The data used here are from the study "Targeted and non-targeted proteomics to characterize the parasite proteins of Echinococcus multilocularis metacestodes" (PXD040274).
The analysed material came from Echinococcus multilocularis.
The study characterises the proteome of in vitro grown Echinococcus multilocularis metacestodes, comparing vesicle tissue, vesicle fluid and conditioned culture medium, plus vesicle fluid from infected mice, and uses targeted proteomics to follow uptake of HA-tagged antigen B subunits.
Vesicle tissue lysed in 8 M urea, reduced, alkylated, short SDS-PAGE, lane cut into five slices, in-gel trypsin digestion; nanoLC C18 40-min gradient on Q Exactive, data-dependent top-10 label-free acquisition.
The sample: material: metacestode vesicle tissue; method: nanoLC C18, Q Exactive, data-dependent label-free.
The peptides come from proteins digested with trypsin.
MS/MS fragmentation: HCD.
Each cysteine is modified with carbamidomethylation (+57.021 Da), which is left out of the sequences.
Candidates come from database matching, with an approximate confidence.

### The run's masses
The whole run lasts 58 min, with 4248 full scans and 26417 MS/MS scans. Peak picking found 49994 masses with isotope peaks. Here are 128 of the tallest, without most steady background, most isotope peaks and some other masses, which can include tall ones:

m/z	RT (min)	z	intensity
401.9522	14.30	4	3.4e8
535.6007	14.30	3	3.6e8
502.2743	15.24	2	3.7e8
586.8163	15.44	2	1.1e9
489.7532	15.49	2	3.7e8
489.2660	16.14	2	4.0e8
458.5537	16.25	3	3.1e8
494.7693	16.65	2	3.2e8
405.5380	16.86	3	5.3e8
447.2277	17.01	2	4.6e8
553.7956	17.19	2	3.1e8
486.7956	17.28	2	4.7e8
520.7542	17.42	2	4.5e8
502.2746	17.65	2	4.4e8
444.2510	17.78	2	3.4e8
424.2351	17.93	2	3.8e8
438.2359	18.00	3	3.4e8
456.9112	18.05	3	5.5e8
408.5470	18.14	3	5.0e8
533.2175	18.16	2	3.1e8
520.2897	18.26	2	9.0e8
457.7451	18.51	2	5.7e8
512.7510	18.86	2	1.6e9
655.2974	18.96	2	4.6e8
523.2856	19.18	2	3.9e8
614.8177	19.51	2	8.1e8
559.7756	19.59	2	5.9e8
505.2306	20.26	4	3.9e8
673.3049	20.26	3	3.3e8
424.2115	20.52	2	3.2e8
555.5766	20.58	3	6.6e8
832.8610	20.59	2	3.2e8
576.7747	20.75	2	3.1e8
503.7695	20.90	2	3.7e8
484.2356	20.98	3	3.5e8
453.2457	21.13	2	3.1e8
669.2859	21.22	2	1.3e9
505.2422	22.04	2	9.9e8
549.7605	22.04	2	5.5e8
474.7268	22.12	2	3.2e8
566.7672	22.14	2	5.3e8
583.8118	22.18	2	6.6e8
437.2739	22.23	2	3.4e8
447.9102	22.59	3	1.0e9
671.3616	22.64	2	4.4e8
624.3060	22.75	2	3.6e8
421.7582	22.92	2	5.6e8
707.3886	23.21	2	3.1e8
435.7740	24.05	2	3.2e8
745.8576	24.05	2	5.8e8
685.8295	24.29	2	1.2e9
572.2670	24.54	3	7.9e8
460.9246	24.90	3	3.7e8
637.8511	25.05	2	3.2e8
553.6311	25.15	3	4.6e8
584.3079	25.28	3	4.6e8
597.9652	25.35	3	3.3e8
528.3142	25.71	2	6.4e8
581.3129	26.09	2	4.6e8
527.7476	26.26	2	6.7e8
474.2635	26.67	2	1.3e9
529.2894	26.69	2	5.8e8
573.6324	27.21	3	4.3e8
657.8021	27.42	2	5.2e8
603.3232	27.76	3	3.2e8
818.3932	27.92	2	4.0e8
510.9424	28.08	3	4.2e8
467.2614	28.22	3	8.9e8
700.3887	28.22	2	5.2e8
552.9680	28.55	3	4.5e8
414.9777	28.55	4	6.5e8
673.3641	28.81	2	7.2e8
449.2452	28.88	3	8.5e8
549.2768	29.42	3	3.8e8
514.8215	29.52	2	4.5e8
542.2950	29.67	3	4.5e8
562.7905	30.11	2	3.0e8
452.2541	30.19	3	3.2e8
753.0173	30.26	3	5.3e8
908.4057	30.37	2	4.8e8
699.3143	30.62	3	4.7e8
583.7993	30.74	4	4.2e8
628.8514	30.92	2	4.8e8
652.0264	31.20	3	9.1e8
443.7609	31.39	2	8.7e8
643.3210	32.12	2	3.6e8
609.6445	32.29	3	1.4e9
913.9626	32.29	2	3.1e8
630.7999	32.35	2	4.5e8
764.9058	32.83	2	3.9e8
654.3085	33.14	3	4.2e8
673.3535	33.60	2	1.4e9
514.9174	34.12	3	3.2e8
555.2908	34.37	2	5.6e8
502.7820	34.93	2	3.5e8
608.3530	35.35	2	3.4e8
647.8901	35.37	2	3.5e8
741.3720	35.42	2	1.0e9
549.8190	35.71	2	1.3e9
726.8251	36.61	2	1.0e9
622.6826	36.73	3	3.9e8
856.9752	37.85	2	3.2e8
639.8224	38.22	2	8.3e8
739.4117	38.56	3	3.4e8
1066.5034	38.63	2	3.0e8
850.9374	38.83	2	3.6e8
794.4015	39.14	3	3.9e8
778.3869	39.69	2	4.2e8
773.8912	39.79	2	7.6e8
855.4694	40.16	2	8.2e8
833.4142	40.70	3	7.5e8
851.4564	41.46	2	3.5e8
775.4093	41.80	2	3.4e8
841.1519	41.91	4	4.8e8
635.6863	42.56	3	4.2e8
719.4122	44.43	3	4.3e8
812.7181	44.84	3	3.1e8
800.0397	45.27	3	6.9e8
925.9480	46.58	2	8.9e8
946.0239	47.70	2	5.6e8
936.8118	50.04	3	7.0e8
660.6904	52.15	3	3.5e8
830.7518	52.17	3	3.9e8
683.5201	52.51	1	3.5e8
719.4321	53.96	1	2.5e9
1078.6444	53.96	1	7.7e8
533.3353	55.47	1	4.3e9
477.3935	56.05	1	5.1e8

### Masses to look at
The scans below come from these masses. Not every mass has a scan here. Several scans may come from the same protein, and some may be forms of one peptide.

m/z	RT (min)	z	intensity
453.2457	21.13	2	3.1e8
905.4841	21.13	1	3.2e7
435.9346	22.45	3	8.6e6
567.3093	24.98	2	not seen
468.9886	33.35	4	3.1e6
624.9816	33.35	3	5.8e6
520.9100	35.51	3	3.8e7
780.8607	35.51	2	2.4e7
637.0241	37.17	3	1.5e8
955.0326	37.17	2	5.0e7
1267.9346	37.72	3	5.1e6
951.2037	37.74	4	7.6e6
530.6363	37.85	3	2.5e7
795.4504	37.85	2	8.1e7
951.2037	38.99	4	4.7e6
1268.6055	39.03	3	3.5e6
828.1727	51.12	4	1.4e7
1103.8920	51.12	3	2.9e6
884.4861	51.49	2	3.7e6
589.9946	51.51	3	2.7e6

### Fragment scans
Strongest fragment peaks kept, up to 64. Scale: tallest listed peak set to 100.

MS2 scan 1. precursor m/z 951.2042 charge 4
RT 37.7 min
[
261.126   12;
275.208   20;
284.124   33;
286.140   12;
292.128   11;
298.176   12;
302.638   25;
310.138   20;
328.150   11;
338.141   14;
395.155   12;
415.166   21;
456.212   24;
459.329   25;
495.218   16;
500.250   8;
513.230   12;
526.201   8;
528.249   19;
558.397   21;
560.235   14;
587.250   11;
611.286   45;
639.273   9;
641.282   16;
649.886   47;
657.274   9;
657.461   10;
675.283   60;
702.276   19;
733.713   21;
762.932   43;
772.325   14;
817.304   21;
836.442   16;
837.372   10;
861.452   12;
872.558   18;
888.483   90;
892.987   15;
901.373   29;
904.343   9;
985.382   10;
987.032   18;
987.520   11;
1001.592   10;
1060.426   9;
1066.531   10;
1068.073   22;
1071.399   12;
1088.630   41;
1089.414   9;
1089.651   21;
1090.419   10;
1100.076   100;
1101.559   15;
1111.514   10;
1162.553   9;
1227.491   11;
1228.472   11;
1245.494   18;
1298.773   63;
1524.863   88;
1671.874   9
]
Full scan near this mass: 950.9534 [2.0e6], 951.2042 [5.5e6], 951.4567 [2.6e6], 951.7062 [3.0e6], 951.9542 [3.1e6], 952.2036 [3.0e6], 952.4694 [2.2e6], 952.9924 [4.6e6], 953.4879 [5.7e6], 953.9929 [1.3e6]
Call: ANPTEQMDDSVGVEEPEGMLM[Oxidation]PEPISESQVVALKK isolated at M+1
Estimated probability: 98%
Other candidates: none
Assigned peaks:
m/z 1100.076: y20++
m/z 1524.863: y14
m/z 1298.773: y12
m/z 675.283: int PEGMLM[Oxidation]
m/z 649.886: y12++
m/z 762.932: y14++
m/z 1088.630: y10
m/z 284.124: int PEG
m/z 459.329: y4
m/z 1068.073: y20-CH4SO++
m/z 733.713: y20+++
m/z 415.166: int PEGM
m/z 558.397: y5
m/z 310.138: int PTE-H2O
m/z 275.208: y2
m/z 528.249: int PEGML
m/z 702.276: int PTEQMD
m/z 872.558: y8
m/z 1245.494: b12
m/z 987.032: y18++
m/z 495.218: b5-H2O
m/z 836.442: y15++
m/z 641.282: b6
m/z 892.987: y16++
m/z 772.325: b7
m/z 298.176: int PIS
m/z 261.126: int LM[Oxidation]
m/z 1071.399: b10-H2O
m/z 286.140: int GVE
m/z 513.230: b5
m/z 328.150: int PTE
m/z 1228.472: b12-NH3
m/z 1227.491: b12-H2O
m/z 587.250: int PTEQM
m/z 1001.592: y9
m/z 657.461: y6
m/z 1090.419: b10 isotope
m/z 1089.414: b10
m/z 1671.874: y15

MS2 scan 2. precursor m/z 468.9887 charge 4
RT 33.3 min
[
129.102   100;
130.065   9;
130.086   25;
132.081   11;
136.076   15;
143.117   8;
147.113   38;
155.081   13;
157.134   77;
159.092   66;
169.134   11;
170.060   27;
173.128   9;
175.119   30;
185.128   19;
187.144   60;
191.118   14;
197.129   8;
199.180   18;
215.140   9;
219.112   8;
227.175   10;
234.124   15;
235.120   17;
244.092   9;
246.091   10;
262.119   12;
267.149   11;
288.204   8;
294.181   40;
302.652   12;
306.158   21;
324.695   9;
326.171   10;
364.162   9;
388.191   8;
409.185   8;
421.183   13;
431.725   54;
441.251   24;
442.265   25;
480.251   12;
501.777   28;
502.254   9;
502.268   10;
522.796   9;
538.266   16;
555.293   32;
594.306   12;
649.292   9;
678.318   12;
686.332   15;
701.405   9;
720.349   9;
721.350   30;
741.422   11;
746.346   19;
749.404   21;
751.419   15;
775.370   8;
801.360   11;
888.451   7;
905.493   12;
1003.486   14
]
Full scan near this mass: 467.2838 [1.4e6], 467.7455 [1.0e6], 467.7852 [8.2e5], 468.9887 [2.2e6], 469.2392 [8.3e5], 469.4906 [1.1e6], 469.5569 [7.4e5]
Call: ALKEPHEGPLDMNFFK
Estimated probability: 99%
Other candidates: none
Assigned peaks:
m/z 129.102: y1-H2O
m/z 157.134: a2
m/z 431.725: b8++
m/z 294.181: y2
m/z 147.113: y1
m/z 555.293: y4
m/z 130.086: y1-NH3
m/z 442.265: b4
m/z 441.251: y3
m/z 185.128: b2
m/z 538.266: y4-NH3
m/z 686.332: y5
m/z 421.183: int PHEG
m/z 594.306: b11++
m/z 480.251: b9++
m/z 801.360: y6
m/z 326.171: int PLD
m/z 364.162: int EPH
m/z 409.185: int NFF

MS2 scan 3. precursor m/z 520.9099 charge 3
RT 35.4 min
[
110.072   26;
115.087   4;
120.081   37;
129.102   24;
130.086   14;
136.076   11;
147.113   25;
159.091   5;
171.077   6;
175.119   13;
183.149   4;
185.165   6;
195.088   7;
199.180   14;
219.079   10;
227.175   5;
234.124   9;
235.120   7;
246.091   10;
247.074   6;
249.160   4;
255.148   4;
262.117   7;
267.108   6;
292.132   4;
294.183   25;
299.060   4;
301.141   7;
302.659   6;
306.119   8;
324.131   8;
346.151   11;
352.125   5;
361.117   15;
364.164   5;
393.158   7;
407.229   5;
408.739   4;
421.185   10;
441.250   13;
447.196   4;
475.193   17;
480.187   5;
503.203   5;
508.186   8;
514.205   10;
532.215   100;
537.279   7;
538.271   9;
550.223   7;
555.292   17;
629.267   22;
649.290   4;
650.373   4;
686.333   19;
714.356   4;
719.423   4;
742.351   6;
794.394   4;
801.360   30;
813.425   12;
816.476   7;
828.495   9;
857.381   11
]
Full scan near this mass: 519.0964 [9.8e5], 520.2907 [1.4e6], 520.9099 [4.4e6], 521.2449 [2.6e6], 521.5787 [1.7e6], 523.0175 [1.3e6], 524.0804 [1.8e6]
Against scan 2, the neutral mass is about 312.22 Da lighter. The peaks in common include that scan's y1, y2, y3, y4, y5 and y6.
Call: EPHEGPLDMNFFK
Estimated probability: 99%
Other candidates: none
Assigned peaks:
m/z 532.215: b5-H2O
m/z 120.081: immonium F
m/z 801.360: y6
m/z 110.072: immonium H
m/z 294.183: y2
m/z 147.113: y1
m/z 129.102: y1-H2O
m/z 629.267: b6-H2O
m/z 686.333: y5
m/z 555.292: y4
m/z 475.193: b4-H2O
m/z 361.117: int DMN
m/z 130.086: y1-NH3
m/z 441.250: y3
m/z 346.151: b3-H2O
m/z 857.381: b8-H2O
m/z 421.185: int PHEG
m/z 246.091: int MN
m/z 219.079: int DM-CO
m/z 538.271: y4-NH3
m/z 234.124: int NF-CO
m/z 324.131: int HEG
m/z 508.186: int DMNF
m/z 306.119: int HEG-H2O
m/z 262.117: int NF
m/z 393.158: int MNF
m/z 235.120: int PH
m/z 550.223: b5
m/z 537.279: y4-H2O
m/z 247.074: int DM
m/z 742.351: b7-H2O
m/z 267.108: int HE
m/z 364.164: b3

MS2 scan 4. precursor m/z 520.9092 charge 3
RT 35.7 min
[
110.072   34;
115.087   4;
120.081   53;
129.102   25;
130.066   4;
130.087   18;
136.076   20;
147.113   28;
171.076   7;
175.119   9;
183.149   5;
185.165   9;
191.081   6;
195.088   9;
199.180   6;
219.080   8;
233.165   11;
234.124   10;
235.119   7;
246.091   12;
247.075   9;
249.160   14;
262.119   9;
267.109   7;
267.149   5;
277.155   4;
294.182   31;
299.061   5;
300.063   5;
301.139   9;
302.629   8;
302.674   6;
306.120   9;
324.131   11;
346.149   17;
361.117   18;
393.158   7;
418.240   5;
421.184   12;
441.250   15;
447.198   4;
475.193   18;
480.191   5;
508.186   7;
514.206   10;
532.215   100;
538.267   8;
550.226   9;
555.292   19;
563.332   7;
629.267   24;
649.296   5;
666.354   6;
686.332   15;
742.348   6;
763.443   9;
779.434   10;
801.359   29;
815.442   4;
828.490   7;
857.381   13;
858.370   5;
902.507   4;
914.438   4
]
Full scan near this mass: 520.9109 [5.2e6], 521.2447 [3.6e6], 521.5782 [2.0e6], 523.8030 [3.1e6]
The same precursor as scan 3 and at about the same time. The peaks in common include scan 3's b5, y1, y2, y3, y4, y5 and y6.
Call: EPHEGPLDMNFFK
Estimated probability: 99%
Other candidates: none
Assigned peaks:
m/z 532.215: b5-H2O
m/z 120.081: immonium F
m/z 110.072: immonium H
m/z 294.182: y2
m/z 801.359: y6
m/z 147.113: y1
m/z 129.102: y1-H2O
m/z 629.267: b6-H2O
m/z 555.292: y4
m/z 361.117: int DMN
m/z 475.193: b4-H2O
m/z 130.087: y1-NH3
m/z 346.149: b3-H2O
m/z 441.250: y3
m/z 686.332: y5
m/z 857.381: b8-H2O
m/z 421.184: int PHEG
m/z 246.091: int MN
m/z 324.131: int HEG
m/z 234.124: int NF-CO
m/z 262.119: int NF
m/z 550.226: b5
m/z 306.120: int HEG-H2O
m/z 247.075: int DM
m/z 538.267: y4-NH3
m/z 219.080: int DM-CO
m/z 267.109: int HE
m/z 508.186: int DMNF
m/z 393.158: int MNF
m/z 235.119: int PH
m/z 742.348: b7-H2O
m/z 277.155: y2-NH3
m/z 914.438: y7

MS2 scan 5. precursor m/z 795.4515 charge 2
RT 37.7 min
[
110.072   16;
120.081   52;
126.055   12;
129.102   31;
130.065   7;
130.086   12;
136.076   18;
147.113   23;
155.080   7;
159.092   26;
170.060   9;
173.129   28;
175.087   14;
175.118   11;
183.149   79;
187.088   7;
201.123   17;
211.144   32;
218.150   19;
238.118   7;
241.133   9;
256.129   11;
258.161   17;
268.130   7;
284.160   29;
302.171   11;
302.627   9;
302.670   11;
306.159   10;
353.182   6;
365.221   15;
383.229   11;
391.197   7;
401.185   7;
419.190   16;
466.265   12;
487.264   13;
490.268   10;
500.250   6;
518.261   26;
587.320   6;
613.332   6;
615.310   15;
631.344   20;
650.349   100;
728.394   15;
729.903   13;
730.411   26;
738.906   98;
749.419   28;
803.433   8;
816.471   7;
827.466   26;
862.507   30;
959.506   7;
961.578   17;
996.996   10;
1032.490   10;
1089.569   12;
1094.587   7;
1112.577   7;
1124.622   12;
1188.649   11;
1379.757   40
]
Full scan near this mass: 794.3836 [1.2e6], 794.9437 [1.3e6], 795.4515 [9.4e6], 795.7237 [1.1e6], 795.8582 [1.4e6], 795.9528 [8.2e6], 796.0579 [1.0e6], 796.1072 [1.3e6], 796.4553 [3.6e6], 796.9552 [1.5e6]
Call: LPPGTYVIVPSTFAK
Estimated probability: 99%
Other candidates: none
Assigned peaks:
m/z 650.349: y6
m/z 738.906: y14++
m/z 183.149: a2
m/z 120.081: immonium F
m/z 1379.757: y13
m/z 211.144: b2
m/z 129.102: y1-H2O
m/z 862.507: y8
m/z 284.160: int VPS
m/z 749.419: y7
m/z 518.261: int PGTYV
m/z 147.113: y1
m/z 631.344: int PGTYVI
m/z 218.150: y2
m/z 136.076: immonium Y
m/z 961.578: y9
m/z 201.123: y2-NH3
m/z 419.190: int PGTY
m/z 365.221: b4
m/z 728.394: b7
m/z 615.310: int PPGTYV
m/z 729.903: y14-H2O++
m/z 1124.622: b11
m/z 130.086: y1-NH3
m/z 466.265: b5
m/z 256.129: int PGT
m/z 238.118: int PGT-H2O
m/z 155.080: int PG
m/z 353.182: int PPGT

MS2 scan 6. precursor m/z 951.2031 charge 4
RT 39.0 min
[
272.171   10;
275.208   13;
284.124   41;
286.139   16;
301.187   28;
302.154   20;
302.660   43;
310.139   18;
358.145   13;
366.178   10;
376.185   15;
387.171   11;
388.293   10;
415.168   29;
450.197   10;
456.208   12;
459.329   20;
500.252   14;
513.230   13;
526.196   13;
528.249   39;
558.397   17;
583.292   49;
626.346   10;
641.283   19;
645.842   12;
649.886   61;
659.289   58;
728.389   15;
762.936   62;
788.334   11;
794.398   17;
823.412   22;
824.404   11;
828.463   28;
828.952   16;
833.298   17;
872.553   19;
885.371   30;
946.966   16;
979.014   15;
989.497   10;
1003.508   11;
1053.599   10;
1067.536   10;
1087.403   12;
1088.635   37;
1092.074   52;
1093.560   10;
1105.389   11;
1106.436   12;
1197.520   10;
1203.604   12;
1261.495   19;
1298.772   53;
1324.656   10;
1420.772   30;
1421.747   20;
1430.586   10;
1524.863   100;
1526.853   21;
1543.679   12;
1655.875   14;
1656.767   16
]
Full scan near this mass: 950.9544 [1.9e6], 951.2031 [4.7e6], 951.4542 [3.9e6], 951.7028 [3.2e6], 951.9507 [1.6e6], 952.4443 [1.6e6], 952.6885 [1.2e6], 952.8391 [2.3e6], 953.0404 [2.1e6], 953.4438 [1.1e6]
Call: ANPTEQM[Oxidation]DDSVGVEEPEGMLMPEPISESQVVALKK isolated at M+1
Estimated probability: 90%
Other candidates: none
Assigned peaks:
m/z 1524.863: y14
m/z 762.936: y14++
m/z 649.886: y12++
m/z 659.289: int PEGMLM
m/z 1298.772: y12
m/z 1092.074: y20++
m/z 284.124: int PEG
m/z 528.249: int PEGML
m/z 1088.635: y10
m/z 828.463: y15++
m/z 302.154: int GML
m/z 459.329: y4
m/z 872.553: y8
m/z 1261.495: b12
m/z 641.283: b6
m/z 558.397: y5
m/z 286.139: int GVE
m/z 728.389: y20+++
m/z 979.014: y18++
m/z 1655.875: y15
m/z 358.145: int MPE
m/z 275.208: y2
m/z 513.230: b5
m/z 456.208: int PTEQ
m/z 1087.403: b10-H2O
m/z 788.334: b7
m/z 1105.389: b10
m/z 388.293: y3
m/z 366.178: b4-H2O

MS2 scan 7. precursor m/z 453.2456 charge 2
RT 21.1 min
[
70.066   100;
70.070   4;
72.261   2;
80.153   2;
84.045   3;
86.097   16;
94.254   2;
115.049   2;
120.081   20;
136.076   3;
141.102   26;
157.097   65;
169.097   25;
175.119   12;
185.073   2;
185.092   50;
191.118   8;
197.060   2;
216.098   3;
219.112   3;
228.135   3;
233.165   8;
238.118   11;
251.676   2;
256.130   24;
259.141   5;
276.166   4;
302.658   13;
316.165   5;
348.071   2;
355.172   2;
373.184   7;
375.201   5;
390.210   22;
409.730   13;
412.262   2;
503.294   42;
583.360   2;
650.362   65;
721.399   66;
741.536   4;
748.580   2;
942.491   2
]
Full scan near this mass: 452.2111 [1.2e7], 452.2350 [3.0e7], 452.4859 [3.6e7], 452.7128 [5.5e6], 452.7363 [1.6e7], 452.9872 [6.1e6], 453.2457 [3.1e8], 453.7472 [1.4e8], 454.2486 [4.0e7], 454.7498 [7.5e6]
Call: SPAFINTR
Estimated probability: 99%
Other candidates: none
Assigned peaks:
m/z 70.066: immonium P
m/z 721.399: y6
m/z 650.362: y5
m/z 157.097: a2
m/z 185.092: b2
m/z 503.294: y4
m/z 141.102: int PA-CO
m/z 169.097: int PA
m/z 256.130: b3
m/z 390.210: y3
m/z 120.081: immonium F
m/z 86.097: immonium L/I
m/z 409.730: y7++
m/z 175.119: y1
m/z 238.118: b3-H2O
m/z 191.118: int AF-CO
m/z 373.184: y3-NH3
m/z 375.201: int FIN
m/z 316.165: int PAF
m/z 259.141: y2-NH3
m/z 276.166: y2
m/z 228.135: a3
m/z 219.112: int AF
m/z 216.098: int NT

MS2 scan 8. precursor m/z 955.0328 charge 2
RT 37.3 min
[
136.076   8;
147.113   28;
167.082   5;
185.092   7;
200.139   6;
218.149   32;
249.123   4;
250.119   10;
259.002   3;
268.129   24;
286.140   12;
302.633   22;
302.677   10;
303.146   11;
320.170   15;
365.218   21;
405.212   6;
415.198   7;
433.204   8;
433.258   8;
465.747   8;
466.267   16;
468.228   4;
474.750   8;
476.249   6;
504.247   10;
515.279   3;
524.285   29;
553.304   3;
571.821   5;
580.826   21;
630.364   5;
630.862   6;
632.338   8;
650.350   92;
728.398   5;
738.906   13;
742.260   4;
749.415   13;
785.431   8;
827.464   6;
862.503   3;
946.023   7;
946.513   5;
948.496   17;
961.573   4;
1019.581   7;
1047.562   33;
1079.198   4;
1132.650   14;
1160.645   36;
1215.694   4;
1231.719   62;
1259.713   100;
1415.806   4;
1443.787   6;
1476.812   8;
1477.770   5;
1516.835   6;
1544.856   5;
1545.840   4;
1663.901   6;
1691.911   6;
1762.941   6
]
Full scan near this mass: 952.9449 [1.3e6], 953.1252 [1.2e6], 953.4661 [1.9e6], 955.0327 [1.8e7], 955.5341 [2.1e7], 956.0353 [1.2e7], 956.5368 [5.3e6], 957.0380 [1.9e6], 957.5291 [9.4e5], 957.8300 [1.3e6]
Relative to scan 5, this peptide measures about 319.16 Da heavier. Shared peaks include scan 5's y1, y2, y6, y7, y8, y9 and y14++. Shifted by that mass: that scan's b5 to 785.431 (b7 here), b7 to 1047.562 (b9 here), b11 to 1443.787 (b13 here).
Call: YRLPPGTYVIVPSTFAK
Estimated probability: 99%
Other candidates: none
Assigned peaks:
m/z 1259.713: b11
m/z 650.350: y6
m/z 1231.719: a11
m/z 1160.645: b10
m/z 1047.562: b9
m/z 218.149: y2
m/z 524.285: b9++
m/z 147.113: y1
m/z 268.129: int PST-H2O
m/z 365.218: y3
m/z 580.826: b10++
m/z 948.496: b8
m/z 466.267: y4
m/z 320.170: b2
m/z 1132.650: a10
m/z 749.415: y7
m/z 738.906: y14++
m/z 286.140: int PST
m/z 303.146: b2-NH3
m/z 504.247: int PSTFA
m/z 136.076: immonium Y
m/z 465.747: b8-H2O++
m/z 433.258: b3
m/z 632.338: y6-H2O
m/z 785.431: b7
m/z 474.750: b8++
m/z 1476.812: y14
m/z 946.023: precursor-H2O++
m/z 185.092: int PS
m/z 1443.787: b13
m/z 200.139: y2-H2O
m/z 1691.911: b15
m/z 630.862: b11++ isotope
m/z 1762.941: b16
m/z 1544.856: b14
m/z 630.364: b11++
m/z 946.513: precursor-NH3++
m/z 167.082: int PS-H2O
m/z 571.821: b10-H2O++
m/z 1415.806: a13
m/z 249.123: int TF
m/z 961.573: y9
m/z 862.503: y8
m/z 553.304: y5
m/z 515.279: b9-H2O++

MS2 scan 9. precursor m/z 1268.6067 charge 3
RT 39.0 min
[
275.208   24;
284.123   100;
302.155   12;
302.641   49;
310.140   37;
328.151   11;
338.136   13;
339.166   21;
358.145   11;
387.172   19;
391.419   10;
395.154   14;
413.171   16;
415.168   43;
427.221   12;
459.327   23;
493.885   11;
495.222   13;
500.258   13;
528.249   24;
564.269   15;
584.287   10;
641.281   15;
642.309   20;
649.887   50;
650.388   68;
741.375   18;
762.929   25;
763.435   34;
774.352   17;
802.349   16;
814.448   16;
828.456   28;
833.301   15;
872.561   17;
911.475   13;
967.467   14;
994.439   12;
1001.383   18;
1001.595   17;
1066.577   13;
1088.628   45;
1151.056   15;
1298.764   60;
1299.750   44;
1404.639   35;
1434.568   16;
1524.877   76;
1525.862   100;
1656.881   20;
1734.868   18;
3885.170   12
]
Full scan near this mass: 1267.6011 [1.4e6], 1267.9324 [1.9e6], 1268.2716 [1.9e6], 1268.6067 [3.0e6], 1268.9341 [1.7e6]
Call: ANPTEQMDDSVGVEEPEGM[Oxidation]LMPEPISESQVVALKK isolated at M+3
Estimated probability: 55%
Other candidates: ANPTEQM[Oxidation]DDSVGVEEPEGMLMPEPISESQVVALKK isolated at M+3 (confidence 30%)
Assigned peaks (best match):
m/z 284.123: int PEG
m/z 1524.877: y14
m/z 650.388: y12++ isotope
m/z 1298.764: y12
m/z 649.887: y12++
m/z 1088.628: y10
m/z 310.140: int PTE-H2O
m/z 763.435: y14++ isotope
m/z 828.456: y15++
m/z 762.929: y14++
m/z 275.208: y2
m/z 459.327: y4
m/z 642.309: int PISESQ
m/z 872.561: y8
m/z 1001.595: y9
m/z 641.281: b6
m/z 495.222: b5-H2O
m/z 358.145: int MPE
m/z 328.151: int PTE

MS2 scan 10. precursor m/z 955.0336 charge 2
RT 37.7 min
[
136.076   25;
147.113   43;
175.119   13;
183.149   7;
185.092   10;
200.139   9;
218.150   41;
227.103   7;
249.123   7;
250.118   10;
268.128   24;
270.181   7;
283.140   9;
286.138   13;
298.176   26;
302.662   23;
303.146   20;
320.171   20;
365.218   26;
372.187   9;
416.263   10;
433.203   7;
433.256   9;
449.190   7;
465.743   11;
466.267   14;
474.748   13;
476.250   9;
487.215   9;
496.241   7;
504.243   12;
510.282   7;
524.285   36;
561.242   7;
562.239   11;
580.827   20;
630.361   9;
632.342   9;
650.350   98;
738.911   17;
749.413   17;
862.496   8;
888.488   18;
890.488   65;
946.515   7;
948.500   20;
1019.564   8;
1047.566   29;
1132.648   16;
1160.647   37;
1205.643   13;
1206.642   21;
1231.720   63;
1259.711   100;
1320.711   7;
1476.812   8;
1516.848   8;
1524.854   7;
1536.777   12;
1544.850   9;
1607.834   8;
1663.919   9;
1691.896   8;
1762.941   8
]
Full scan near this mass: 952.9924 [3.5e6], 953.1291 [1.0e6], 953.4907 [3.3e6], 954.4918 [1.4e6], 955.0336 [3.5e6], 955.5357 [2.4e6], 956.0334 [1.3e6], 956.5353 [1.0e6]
The same precursor as scan 8 and at about the same time. The peaks in common include that scan's y2, y3, y4, y6, y7, y8, y14 and y14++.
Call: YRLPPGTYVIVPSTFAK
Estimated probability: 99%
Other candidates: none
Assigned peaks:
m/z 1259.711: b11
m/z 650.350: y6
m/z 1231.720: a11
m/z 147.113: y1
m/z 218.150: y2
m/z 1160.647: b10
m/z 524.285: b9++
m/z 1047.566: b9
m/z 365.218: y3
m/z 136.076: immonium Y
m/z 268.128: int PST-H2O
m/z 320.171: b2
m/z 948.500: b8
m/z 303.146: b2-NH3
m/z 580.827: b10++
m/z 749.413: y7
m/z 738.911: y14++
m/z 1132.648: a10
m/z 466.267: y4
m/z 474.748: b8++
m/z 286.138: int PST
m/z 504.243: int PSTFA
m/z 465.743: b8-H2O++
m/z 185.092: int PS
m/z 630.361: b11++
m/z 632.342: y6-H2O
m/z 1663.919: a15
m/z 433.256: b3
m/z 200.139: y2-H2O
m/z 1544.850: b14
m/z 1691.896: b15
m/z 1476.812: y14
m/z 1019.564: a9
m/z 1762.941: b16
m/z 1516.848: a14
m/z 862.496: y8
m/z 249.123: int TF
m/z 946.515: precursor-NH3++

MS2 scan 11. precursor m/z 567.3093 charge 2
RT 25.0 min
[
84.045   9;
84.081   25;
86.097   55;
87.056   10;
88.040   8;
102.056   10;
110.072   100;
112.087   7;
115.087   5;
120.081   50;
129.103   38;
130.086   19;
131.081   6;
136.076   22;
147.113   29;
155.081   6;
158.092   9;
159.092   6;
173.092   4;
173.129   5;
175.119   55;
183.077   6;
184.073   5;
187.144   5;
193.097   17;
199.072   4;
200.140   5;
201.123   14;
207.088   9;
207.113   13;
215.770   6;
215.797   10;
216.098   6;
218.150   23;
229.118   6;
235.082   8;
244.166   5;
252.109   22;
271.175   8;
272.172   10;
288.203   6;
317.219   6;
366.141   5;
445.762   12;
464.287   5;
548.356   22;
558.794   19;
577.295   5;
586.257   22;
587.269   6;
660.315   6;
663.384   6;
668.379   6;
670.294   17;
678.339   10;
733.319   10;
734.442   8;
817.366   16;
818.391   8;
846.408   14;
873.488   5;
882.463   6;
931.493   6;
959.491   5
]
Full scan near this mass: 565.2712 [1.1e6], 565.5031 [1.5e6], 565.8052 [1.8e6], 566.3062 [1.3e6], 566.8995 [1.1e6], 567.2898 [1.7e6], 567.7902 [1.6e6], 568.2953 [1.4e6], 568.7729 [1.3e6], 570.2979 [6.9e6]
Call: NERADFLLR
Estimated probability: 99%
Other candidates: none
Assigned peaks:
m/z 175.119: y1
m/z 86.097: immonium L/I
m/z 120.081: immonium F
m/z 548.356: y4
m/z 586.257: b5
m/z 558.794: precursor-NH3++
m/z 846.408: b7
m/z 445.762: y7++
m/z 733.319: b6
m/z 102.056: immonium E
m/z 87.056: a1
m/z 158.092: y1-NH3
m/z 84.045: immonium E-H2O
m/z 88.040: immonium D
m/z 271.175: y2-NH3
m/z 112.087: immonium R-NH3
m/z 288.203: y2
m/z 216.098: a2
m/z 663.384: y5
m/z 931.493: a8
m/z 959.491: b8
m/z 873.488: y7-NH3

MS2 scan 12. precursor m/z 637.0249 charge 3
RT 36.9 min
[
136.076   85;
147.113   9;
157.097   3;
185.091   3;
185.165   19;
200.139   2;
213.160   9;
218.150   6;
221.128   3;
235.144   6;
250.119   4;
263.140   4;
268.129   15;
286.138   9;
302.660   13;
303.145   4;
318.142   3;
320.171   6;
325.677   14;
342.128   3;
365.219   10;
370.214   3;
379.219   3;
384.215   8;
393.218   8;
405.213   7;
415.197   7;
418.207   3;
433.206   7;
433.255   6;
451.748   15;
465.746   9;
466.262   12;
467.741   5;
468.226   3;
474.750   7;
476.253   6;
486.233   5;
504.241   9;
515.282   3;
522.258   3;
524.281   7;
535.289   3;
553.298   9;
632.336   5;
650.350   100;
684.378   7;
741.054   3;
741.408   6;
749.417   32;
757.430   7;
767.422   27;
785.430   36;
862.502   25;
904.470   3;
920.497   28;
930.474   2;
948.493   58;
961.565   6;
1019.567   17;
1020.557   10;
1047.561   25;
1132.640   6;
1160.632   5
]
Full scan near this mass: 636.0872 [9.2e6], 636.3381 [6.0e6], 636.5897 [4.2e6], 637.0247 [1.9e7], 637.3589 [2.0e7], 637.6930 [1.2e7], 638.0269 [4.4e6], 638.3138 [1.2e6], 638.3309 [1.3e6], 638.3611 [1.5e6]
Same neutral mass as scan 10, in a different charge state. Shared peaks include that scan's b9++, y1, y2, y3, y4, y6, y7 and y8.
Call: YRLPPGTYVIVPSTFAK
Estimated probability: 99%
Other candidates: none
Assigned peaks:
m/z 650.350: y6
m/z 136.076: immonium Y
m/z 948.493: b8
m/z 785.430: b7
m/z 749.417: y7
m/z 920.497: a8
m/z 767.422: b7-H2O
m/z 862.502: y8
m/z 1047.561: b9
m/z 185.165: int VI-CO
m/z 1019.567: a9
m/z 268.129: int PST-H2O
m/z 325.677: y6++
m/z 466.262: y4
m/z 365.219: y3
m/z 504.241: int PSTFA
m/z 465.746: b8-H2O++
m/z 213.160: int VI
m/z 553.298: y5
m/z 286.138: int PST
m/z 147.113: y1
m/z 384.215: b7-H2O++
m/z 393.218: b7++
m/z 474.750: b8++
m/z 433.206: int PSTF
m/z 684.378: b6
m/z 757.430: a7
m/z 524.281: b9++
m/z 235.144: int YV-CO
m/z 433.255: b3
m/z 961.565: y9
m/z 320.171: b2
m/z 218.150: y2
m/z 632.336: y6-H2O
m/z 263.140: int YV
m/z 303.145: b2-NH3
m/z 185.091: int PS
m/z 515.282: b9-H2O++
m/z 535.289: y5-H2O
m/z 157.097: int PS-CO
m/z 200.139: y2-H2O
m/z 930.474: b8-H2O

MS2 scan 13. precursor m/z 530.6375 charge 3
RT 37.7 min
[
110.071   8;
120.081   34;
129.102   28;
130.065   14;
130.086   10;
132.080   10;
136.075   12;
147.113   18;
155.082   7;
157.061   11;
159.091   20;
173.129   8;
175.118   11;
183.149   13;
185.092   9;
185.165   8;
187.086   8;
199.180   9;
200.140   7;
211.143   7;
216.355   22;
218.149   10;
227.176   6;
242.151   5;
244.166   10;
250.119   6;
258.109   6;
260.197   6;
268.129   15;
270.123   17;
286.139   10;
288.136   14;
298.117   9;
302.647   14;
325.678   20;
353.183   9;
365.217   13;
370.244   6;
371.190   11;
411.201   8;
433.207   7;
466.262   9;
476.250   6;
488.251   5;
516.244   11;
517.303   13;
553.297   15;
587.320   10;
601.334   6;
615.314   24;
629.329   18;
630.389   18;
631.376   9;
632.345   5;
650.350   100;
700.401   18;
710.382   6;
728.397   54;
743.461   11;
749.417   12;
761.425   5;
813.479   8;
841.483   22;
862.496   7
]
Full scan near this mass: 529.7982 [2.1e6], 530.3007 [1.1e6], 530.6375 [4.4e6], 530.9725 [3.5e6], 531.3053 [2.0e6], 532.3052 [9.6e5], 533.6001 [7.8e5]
The same neutral mass as scan 5, in a different charge state and at about the same time. Shared peaks include scan 5's b4, b5, b7, y1, y2, y6, y7 and y8.
Call: LPPGTYVIVPSTFAK
Estimated probability: 99%
Other candidates: none
Assigned peaks:
m/z 650.350: y6
m/z 728.397: b7
m/z 120.081: immonium F
m/z 129.102: y1-H2O
m/z 615.314: int PPGTYV
m/z 841.483: b8
m/z 325.678: y6++
m/z 700.401: a7
m/z 147.113: y1
m/z 629.329: b6
m/z 553.297: y5
m/z 268.129: int PST-H2O
m/z 183.149: a2
m/z 365.217: b4
m/z 136.075: immonium Y
m/z 749.417: y7
m/z 516.244: int PPGTY
m/z 218.149: y2
m/z 130.086: y1-NH3
m/z 286.139: int PST
m/z 353.183: int PPGT
m/z 466.262: b5
m/z 185.092: int PS
m/z 211.143: b2
m/z 200.140: y2-H2O
m/z 433.207: int PSTF
m/z 155.082: int PG
m/z 862.496: y8
m/z 601.334: a6
m/z 710.382: b7-H2O

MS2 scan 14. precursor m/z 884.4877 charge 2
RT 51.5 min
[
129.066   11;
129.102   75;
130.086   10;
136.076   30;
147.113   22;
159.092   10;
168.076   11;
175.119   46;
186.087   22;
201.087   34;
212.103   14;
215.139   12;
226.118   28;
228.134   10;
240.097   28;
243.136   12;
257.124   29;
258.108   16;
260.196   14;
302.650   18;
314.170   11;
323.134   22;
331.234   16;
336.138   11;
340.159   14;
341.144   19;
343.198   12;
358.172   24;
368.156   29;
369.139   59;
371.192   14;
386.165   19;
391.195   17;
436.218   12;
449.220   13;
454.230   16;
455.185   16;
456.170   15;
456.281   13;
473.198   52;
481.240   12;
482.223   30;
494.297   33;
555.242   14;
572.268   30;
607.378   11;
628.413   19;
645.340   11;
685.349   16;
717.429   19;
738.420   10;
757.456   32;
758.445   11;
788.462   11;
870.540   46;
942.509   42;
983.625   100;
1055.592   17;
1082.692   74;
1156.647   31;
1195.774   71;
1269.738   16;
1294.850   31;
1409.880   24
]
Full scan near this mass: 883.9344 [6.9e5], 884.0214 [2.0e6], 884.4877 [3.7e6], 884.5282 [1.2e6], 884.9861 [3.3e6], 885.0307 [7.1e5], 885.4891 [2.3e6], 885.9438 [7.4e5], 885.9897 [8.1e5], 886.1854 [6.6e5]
Call: QGAELLTIGFMIYALK
Estimated probability: 99%
Other candidates: none
Assigned peaks:
m/z 129.102: y1-H2O
m/z 369.139: b4-NH3
m/z 942.509: y8
m/z 494.297: y4
m/z 1156.647: y10
m/z 482.223: b5-NH3
m/z 136.076: immonium Y
m/z 257.124: b3
m/z 368.156: b4-H2O
m/z 240.097: b3-NH3
m/z 358.172: a4
m/z 186.087: b2
m/z 147.113: y1
m/z 386.165: b4
m/z 1055.592: y9
m/z 258.108: int GAE
m/z 331.234: y3
m/z 260.196: y2
m/z 371.192: int GAEL
m/z 449.220: int IGFM
m/z 481.240: b5-H2O
m/z 607.378: y5
m/z 168.076: b2-H2O
m/z 314.170: int AEL
m/z 336.138: int GFM
m/z 738.420: y6
m/z 130.086: y1-NH3

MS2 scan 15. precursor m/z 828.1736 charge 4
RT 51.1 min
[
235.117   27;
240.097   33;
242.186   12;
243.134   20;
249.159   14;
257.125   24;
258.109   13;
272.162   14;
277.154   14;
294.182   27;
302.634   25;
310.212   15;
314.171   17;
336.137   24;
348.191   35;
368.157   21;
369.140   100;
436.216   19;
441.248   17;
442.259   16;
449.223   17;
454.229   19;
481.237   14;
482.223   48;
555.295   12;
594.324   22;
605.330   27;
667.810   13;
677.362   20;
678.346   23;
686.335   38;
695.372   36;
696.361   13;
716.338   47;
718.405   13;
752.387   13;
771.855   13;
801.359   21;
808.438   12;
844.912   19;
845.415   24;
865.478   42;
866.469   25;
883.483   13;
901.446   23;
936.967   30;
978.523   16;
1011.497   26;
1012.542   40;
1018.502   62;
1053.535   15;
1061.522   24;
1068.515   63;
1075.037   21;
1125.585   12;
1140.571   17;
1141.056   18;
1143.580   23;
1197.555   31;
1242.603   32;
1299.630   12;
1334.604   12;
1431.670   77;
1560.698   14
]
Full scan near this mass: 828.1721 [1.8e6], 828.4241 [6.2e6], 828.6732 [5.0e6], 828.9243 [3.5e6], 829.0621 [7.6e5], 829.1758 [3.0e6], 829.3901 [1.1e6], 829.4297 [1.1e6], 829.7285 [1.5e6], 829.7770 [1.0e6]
Relative to scan 2, the neutral mass is about 1436.74 Da heavier. Shared peaks include that scan's y2, y3, y4, y5 and y6.
Call: QGAELLTIGFMIYALKEPHEGPLDMNFFK
Estimated probability: 99%
Other candidates: none
Assigned peaks:
m/z 369.140: b4-NH3
m/z 1431.670: y12
m/z 1068.515: y9
m/z 1018.502: y17++
m/z 482.223: b5-NH3
m/z 716.338: y12++
m/z 865.478: b9-H2O
m/z 1012.542: b10-H2O
m/z 686.335: y5
m/z 695.372: b7-H2O
m/z 348.191: int IYA
m/z 240.097: b3-NH3
m/z 1242.603: y21++
m/z 1197.555: y10
m/z 936.967: y16++
m/z 294.182: y2
m/z 235.117: int PH
m/z 1011.497: y8
m/z 866.469: b9-NH3
m/z 257.125: b3
m/z 336.137: int GFM
m/z 845.415: y14++ isotope
m/z 1143.580: b11-H2O
m/z 901.446: y15++
m/z 594.324: b6-H2O
m/z 1075.037: y18++
m/z 368.157: b4-H2O
m/z 801.359: y6
m/z 243.134: int EL
m/z 844.912: y14++
m/z 441.248: y3
m/z 1140.571: y19++
m/z 314.171: int AEL
m/z 449.223: int IGFM
m/z 277.154: y2-NH3
m/z 272.162: int TIG
m/z 1560.698: y13
m/z 481.237: b5-H2O
m/z 667.810: y11++
m/z 771.855: y13-H2O++
m/z 883.483: b9
m/z 696.361: b7-NH3
m/z 258.109: int GAE
m/z 1334.604: y11
m/z 555.295: y4
m/z 242.186: int LK

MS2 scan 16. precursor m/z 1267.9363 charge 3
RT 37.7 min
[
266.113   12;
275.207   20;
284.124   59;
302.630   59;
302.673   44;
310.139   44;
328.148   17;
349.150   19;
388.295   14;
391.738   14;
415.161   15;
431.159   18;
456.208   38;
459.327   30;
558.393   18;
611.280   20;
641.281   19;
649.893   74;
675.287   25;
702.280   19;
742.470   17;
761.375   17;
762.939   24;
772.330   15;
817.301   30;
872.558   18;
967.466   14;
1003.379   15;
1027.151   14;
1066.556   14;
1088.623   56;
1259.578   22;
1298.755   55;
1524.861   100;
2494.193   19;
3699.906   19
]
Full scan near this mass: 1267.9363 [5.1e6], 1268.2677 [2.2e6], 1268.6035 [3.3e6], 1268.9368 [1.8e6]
Call: ANPTEQMDDSVGVEEPEGM[Oxidation]LMPEPISESQVVALKK isolated at M+1
Estimated probability: 45%
Other candidates: ANPTEQMDDSVGVEEPEGMLM[Oxidation]PEPISESQVVALKK isolated at M+1 (confidence 40%)
Assigned peaks (best match):
m/z 1524.861: y14
m/z 649.893: y12++
m/z 284.124: int PEG
m/z 1088.623: y10
m/z 1298.755: y12
m/z 310.139: int PTE-H2O
m/z 456.208: int PTEQ
m/z 459.327: y4
m/z 675.287: int PEGM[Oxidation]LM
m/z 762.939: y14++
m/z 275.207: y2
m/z 641.281: b6
m/z 702.280: int PTEQMD
m/z 431.159: int PEGM[Oxidation]
m/z 558.393: y5
m/z 872.558: y8
m/z 328.148: int PTE
m/z 772.330: b7
m/z 388.295: y3
m/z 266.113: b3-NH3

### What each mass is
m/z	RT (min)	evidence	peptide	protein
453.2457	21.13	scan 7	SPAFINTR	Calpain A (A0A068Y9K5)
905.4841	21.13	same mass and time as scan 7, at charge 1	SPAFINTR	Calpain A (A0A068Y9K5)
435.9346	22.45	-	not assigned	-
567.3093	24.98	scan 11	NERADFLLR	Calpain A (A0A068Y9K5)
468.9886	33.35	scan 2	ALKEPHEGPLDMNFFK	Calpain A (A0A068Y9K5)
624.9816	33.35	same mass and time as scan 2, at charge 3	ALKEPHEGPLDMNFFK	Calpain A (A0A068Y9K5)
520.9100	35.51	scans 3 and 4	EPHEGPLDMNFFK	Calpain A (A0A068Y9K5)
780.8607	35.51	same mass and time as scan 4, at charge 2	EPHEGPLDMNFFK	Calpain A (A0A068Y9K5)
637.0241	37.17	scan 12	YRLPPGTYVIVPSTFAK	Calpain A (A0A068Y9K5)
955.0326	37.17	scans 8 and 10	YRLPPGTYVIVPSTFAK	Calpain A (A0A068Y9K5)
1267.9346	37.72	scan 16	ANPTEQMDDSVGVEEPEGM[Oxidation]LMPEPISESQVVALKK isolated at M+1 (site uncertain)	Calpain A (A0A068Y9K5)
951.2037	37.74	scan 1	ANPTEQMDDSVGVEEPEGMLM[Oxidation]PEPISESQVVALKK isolated at M+1	Calpain A (A0A068Y9K5)
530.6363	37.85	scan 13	LPPGTYVIVPSTFAK	Calpain A (A0A068Y9K5)
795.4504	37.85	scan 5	LPPGTYVIVPSTFAK	Calpain A (A0A068Y9K5)
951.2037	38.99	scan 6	ANPTEQM[Oxidation]DDSVGVEEPEGMLMPEPISESQVVALKK isolated at M+1	Calpain A (A0A068Y9K5)
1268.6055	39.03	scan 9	ANPTEQMDDSVGVEEPEGM[Oxidation]LMPEPISESQVVALKK isolated at M+3 (site uncertain)	Calpain A (A0A068Y9K5)
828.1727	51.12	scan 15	QGAELLTIGFMIYALKEPHEGPLDMNFFK	Calpain A (A0A068Y9K5)
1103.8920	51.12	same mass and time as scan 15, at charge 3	QGAELLTIGFMIYALKEPHEGPLDMNFFK	Calpain A (A0A068Y9K5)
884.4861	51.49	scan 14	QGAELLTIGFMIYALK	Calpain A (A0A068Y9K5)
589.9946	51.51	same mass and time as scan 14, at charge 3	QGAELLTIGFMIYALK	Calpain A (A0A068Y9K5)

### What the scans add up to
- Scans 1, 2, 3, 4, 5, 6, 7, 8, 9, 10, 11, 12, 13, 14, 15 and 16: 9 peptides of Calpain A (EmuJ_000911200, A0A068Y9K5). These scans cover residues 491-519, 527-534, 540-565 and 571-605 of its 822 residues.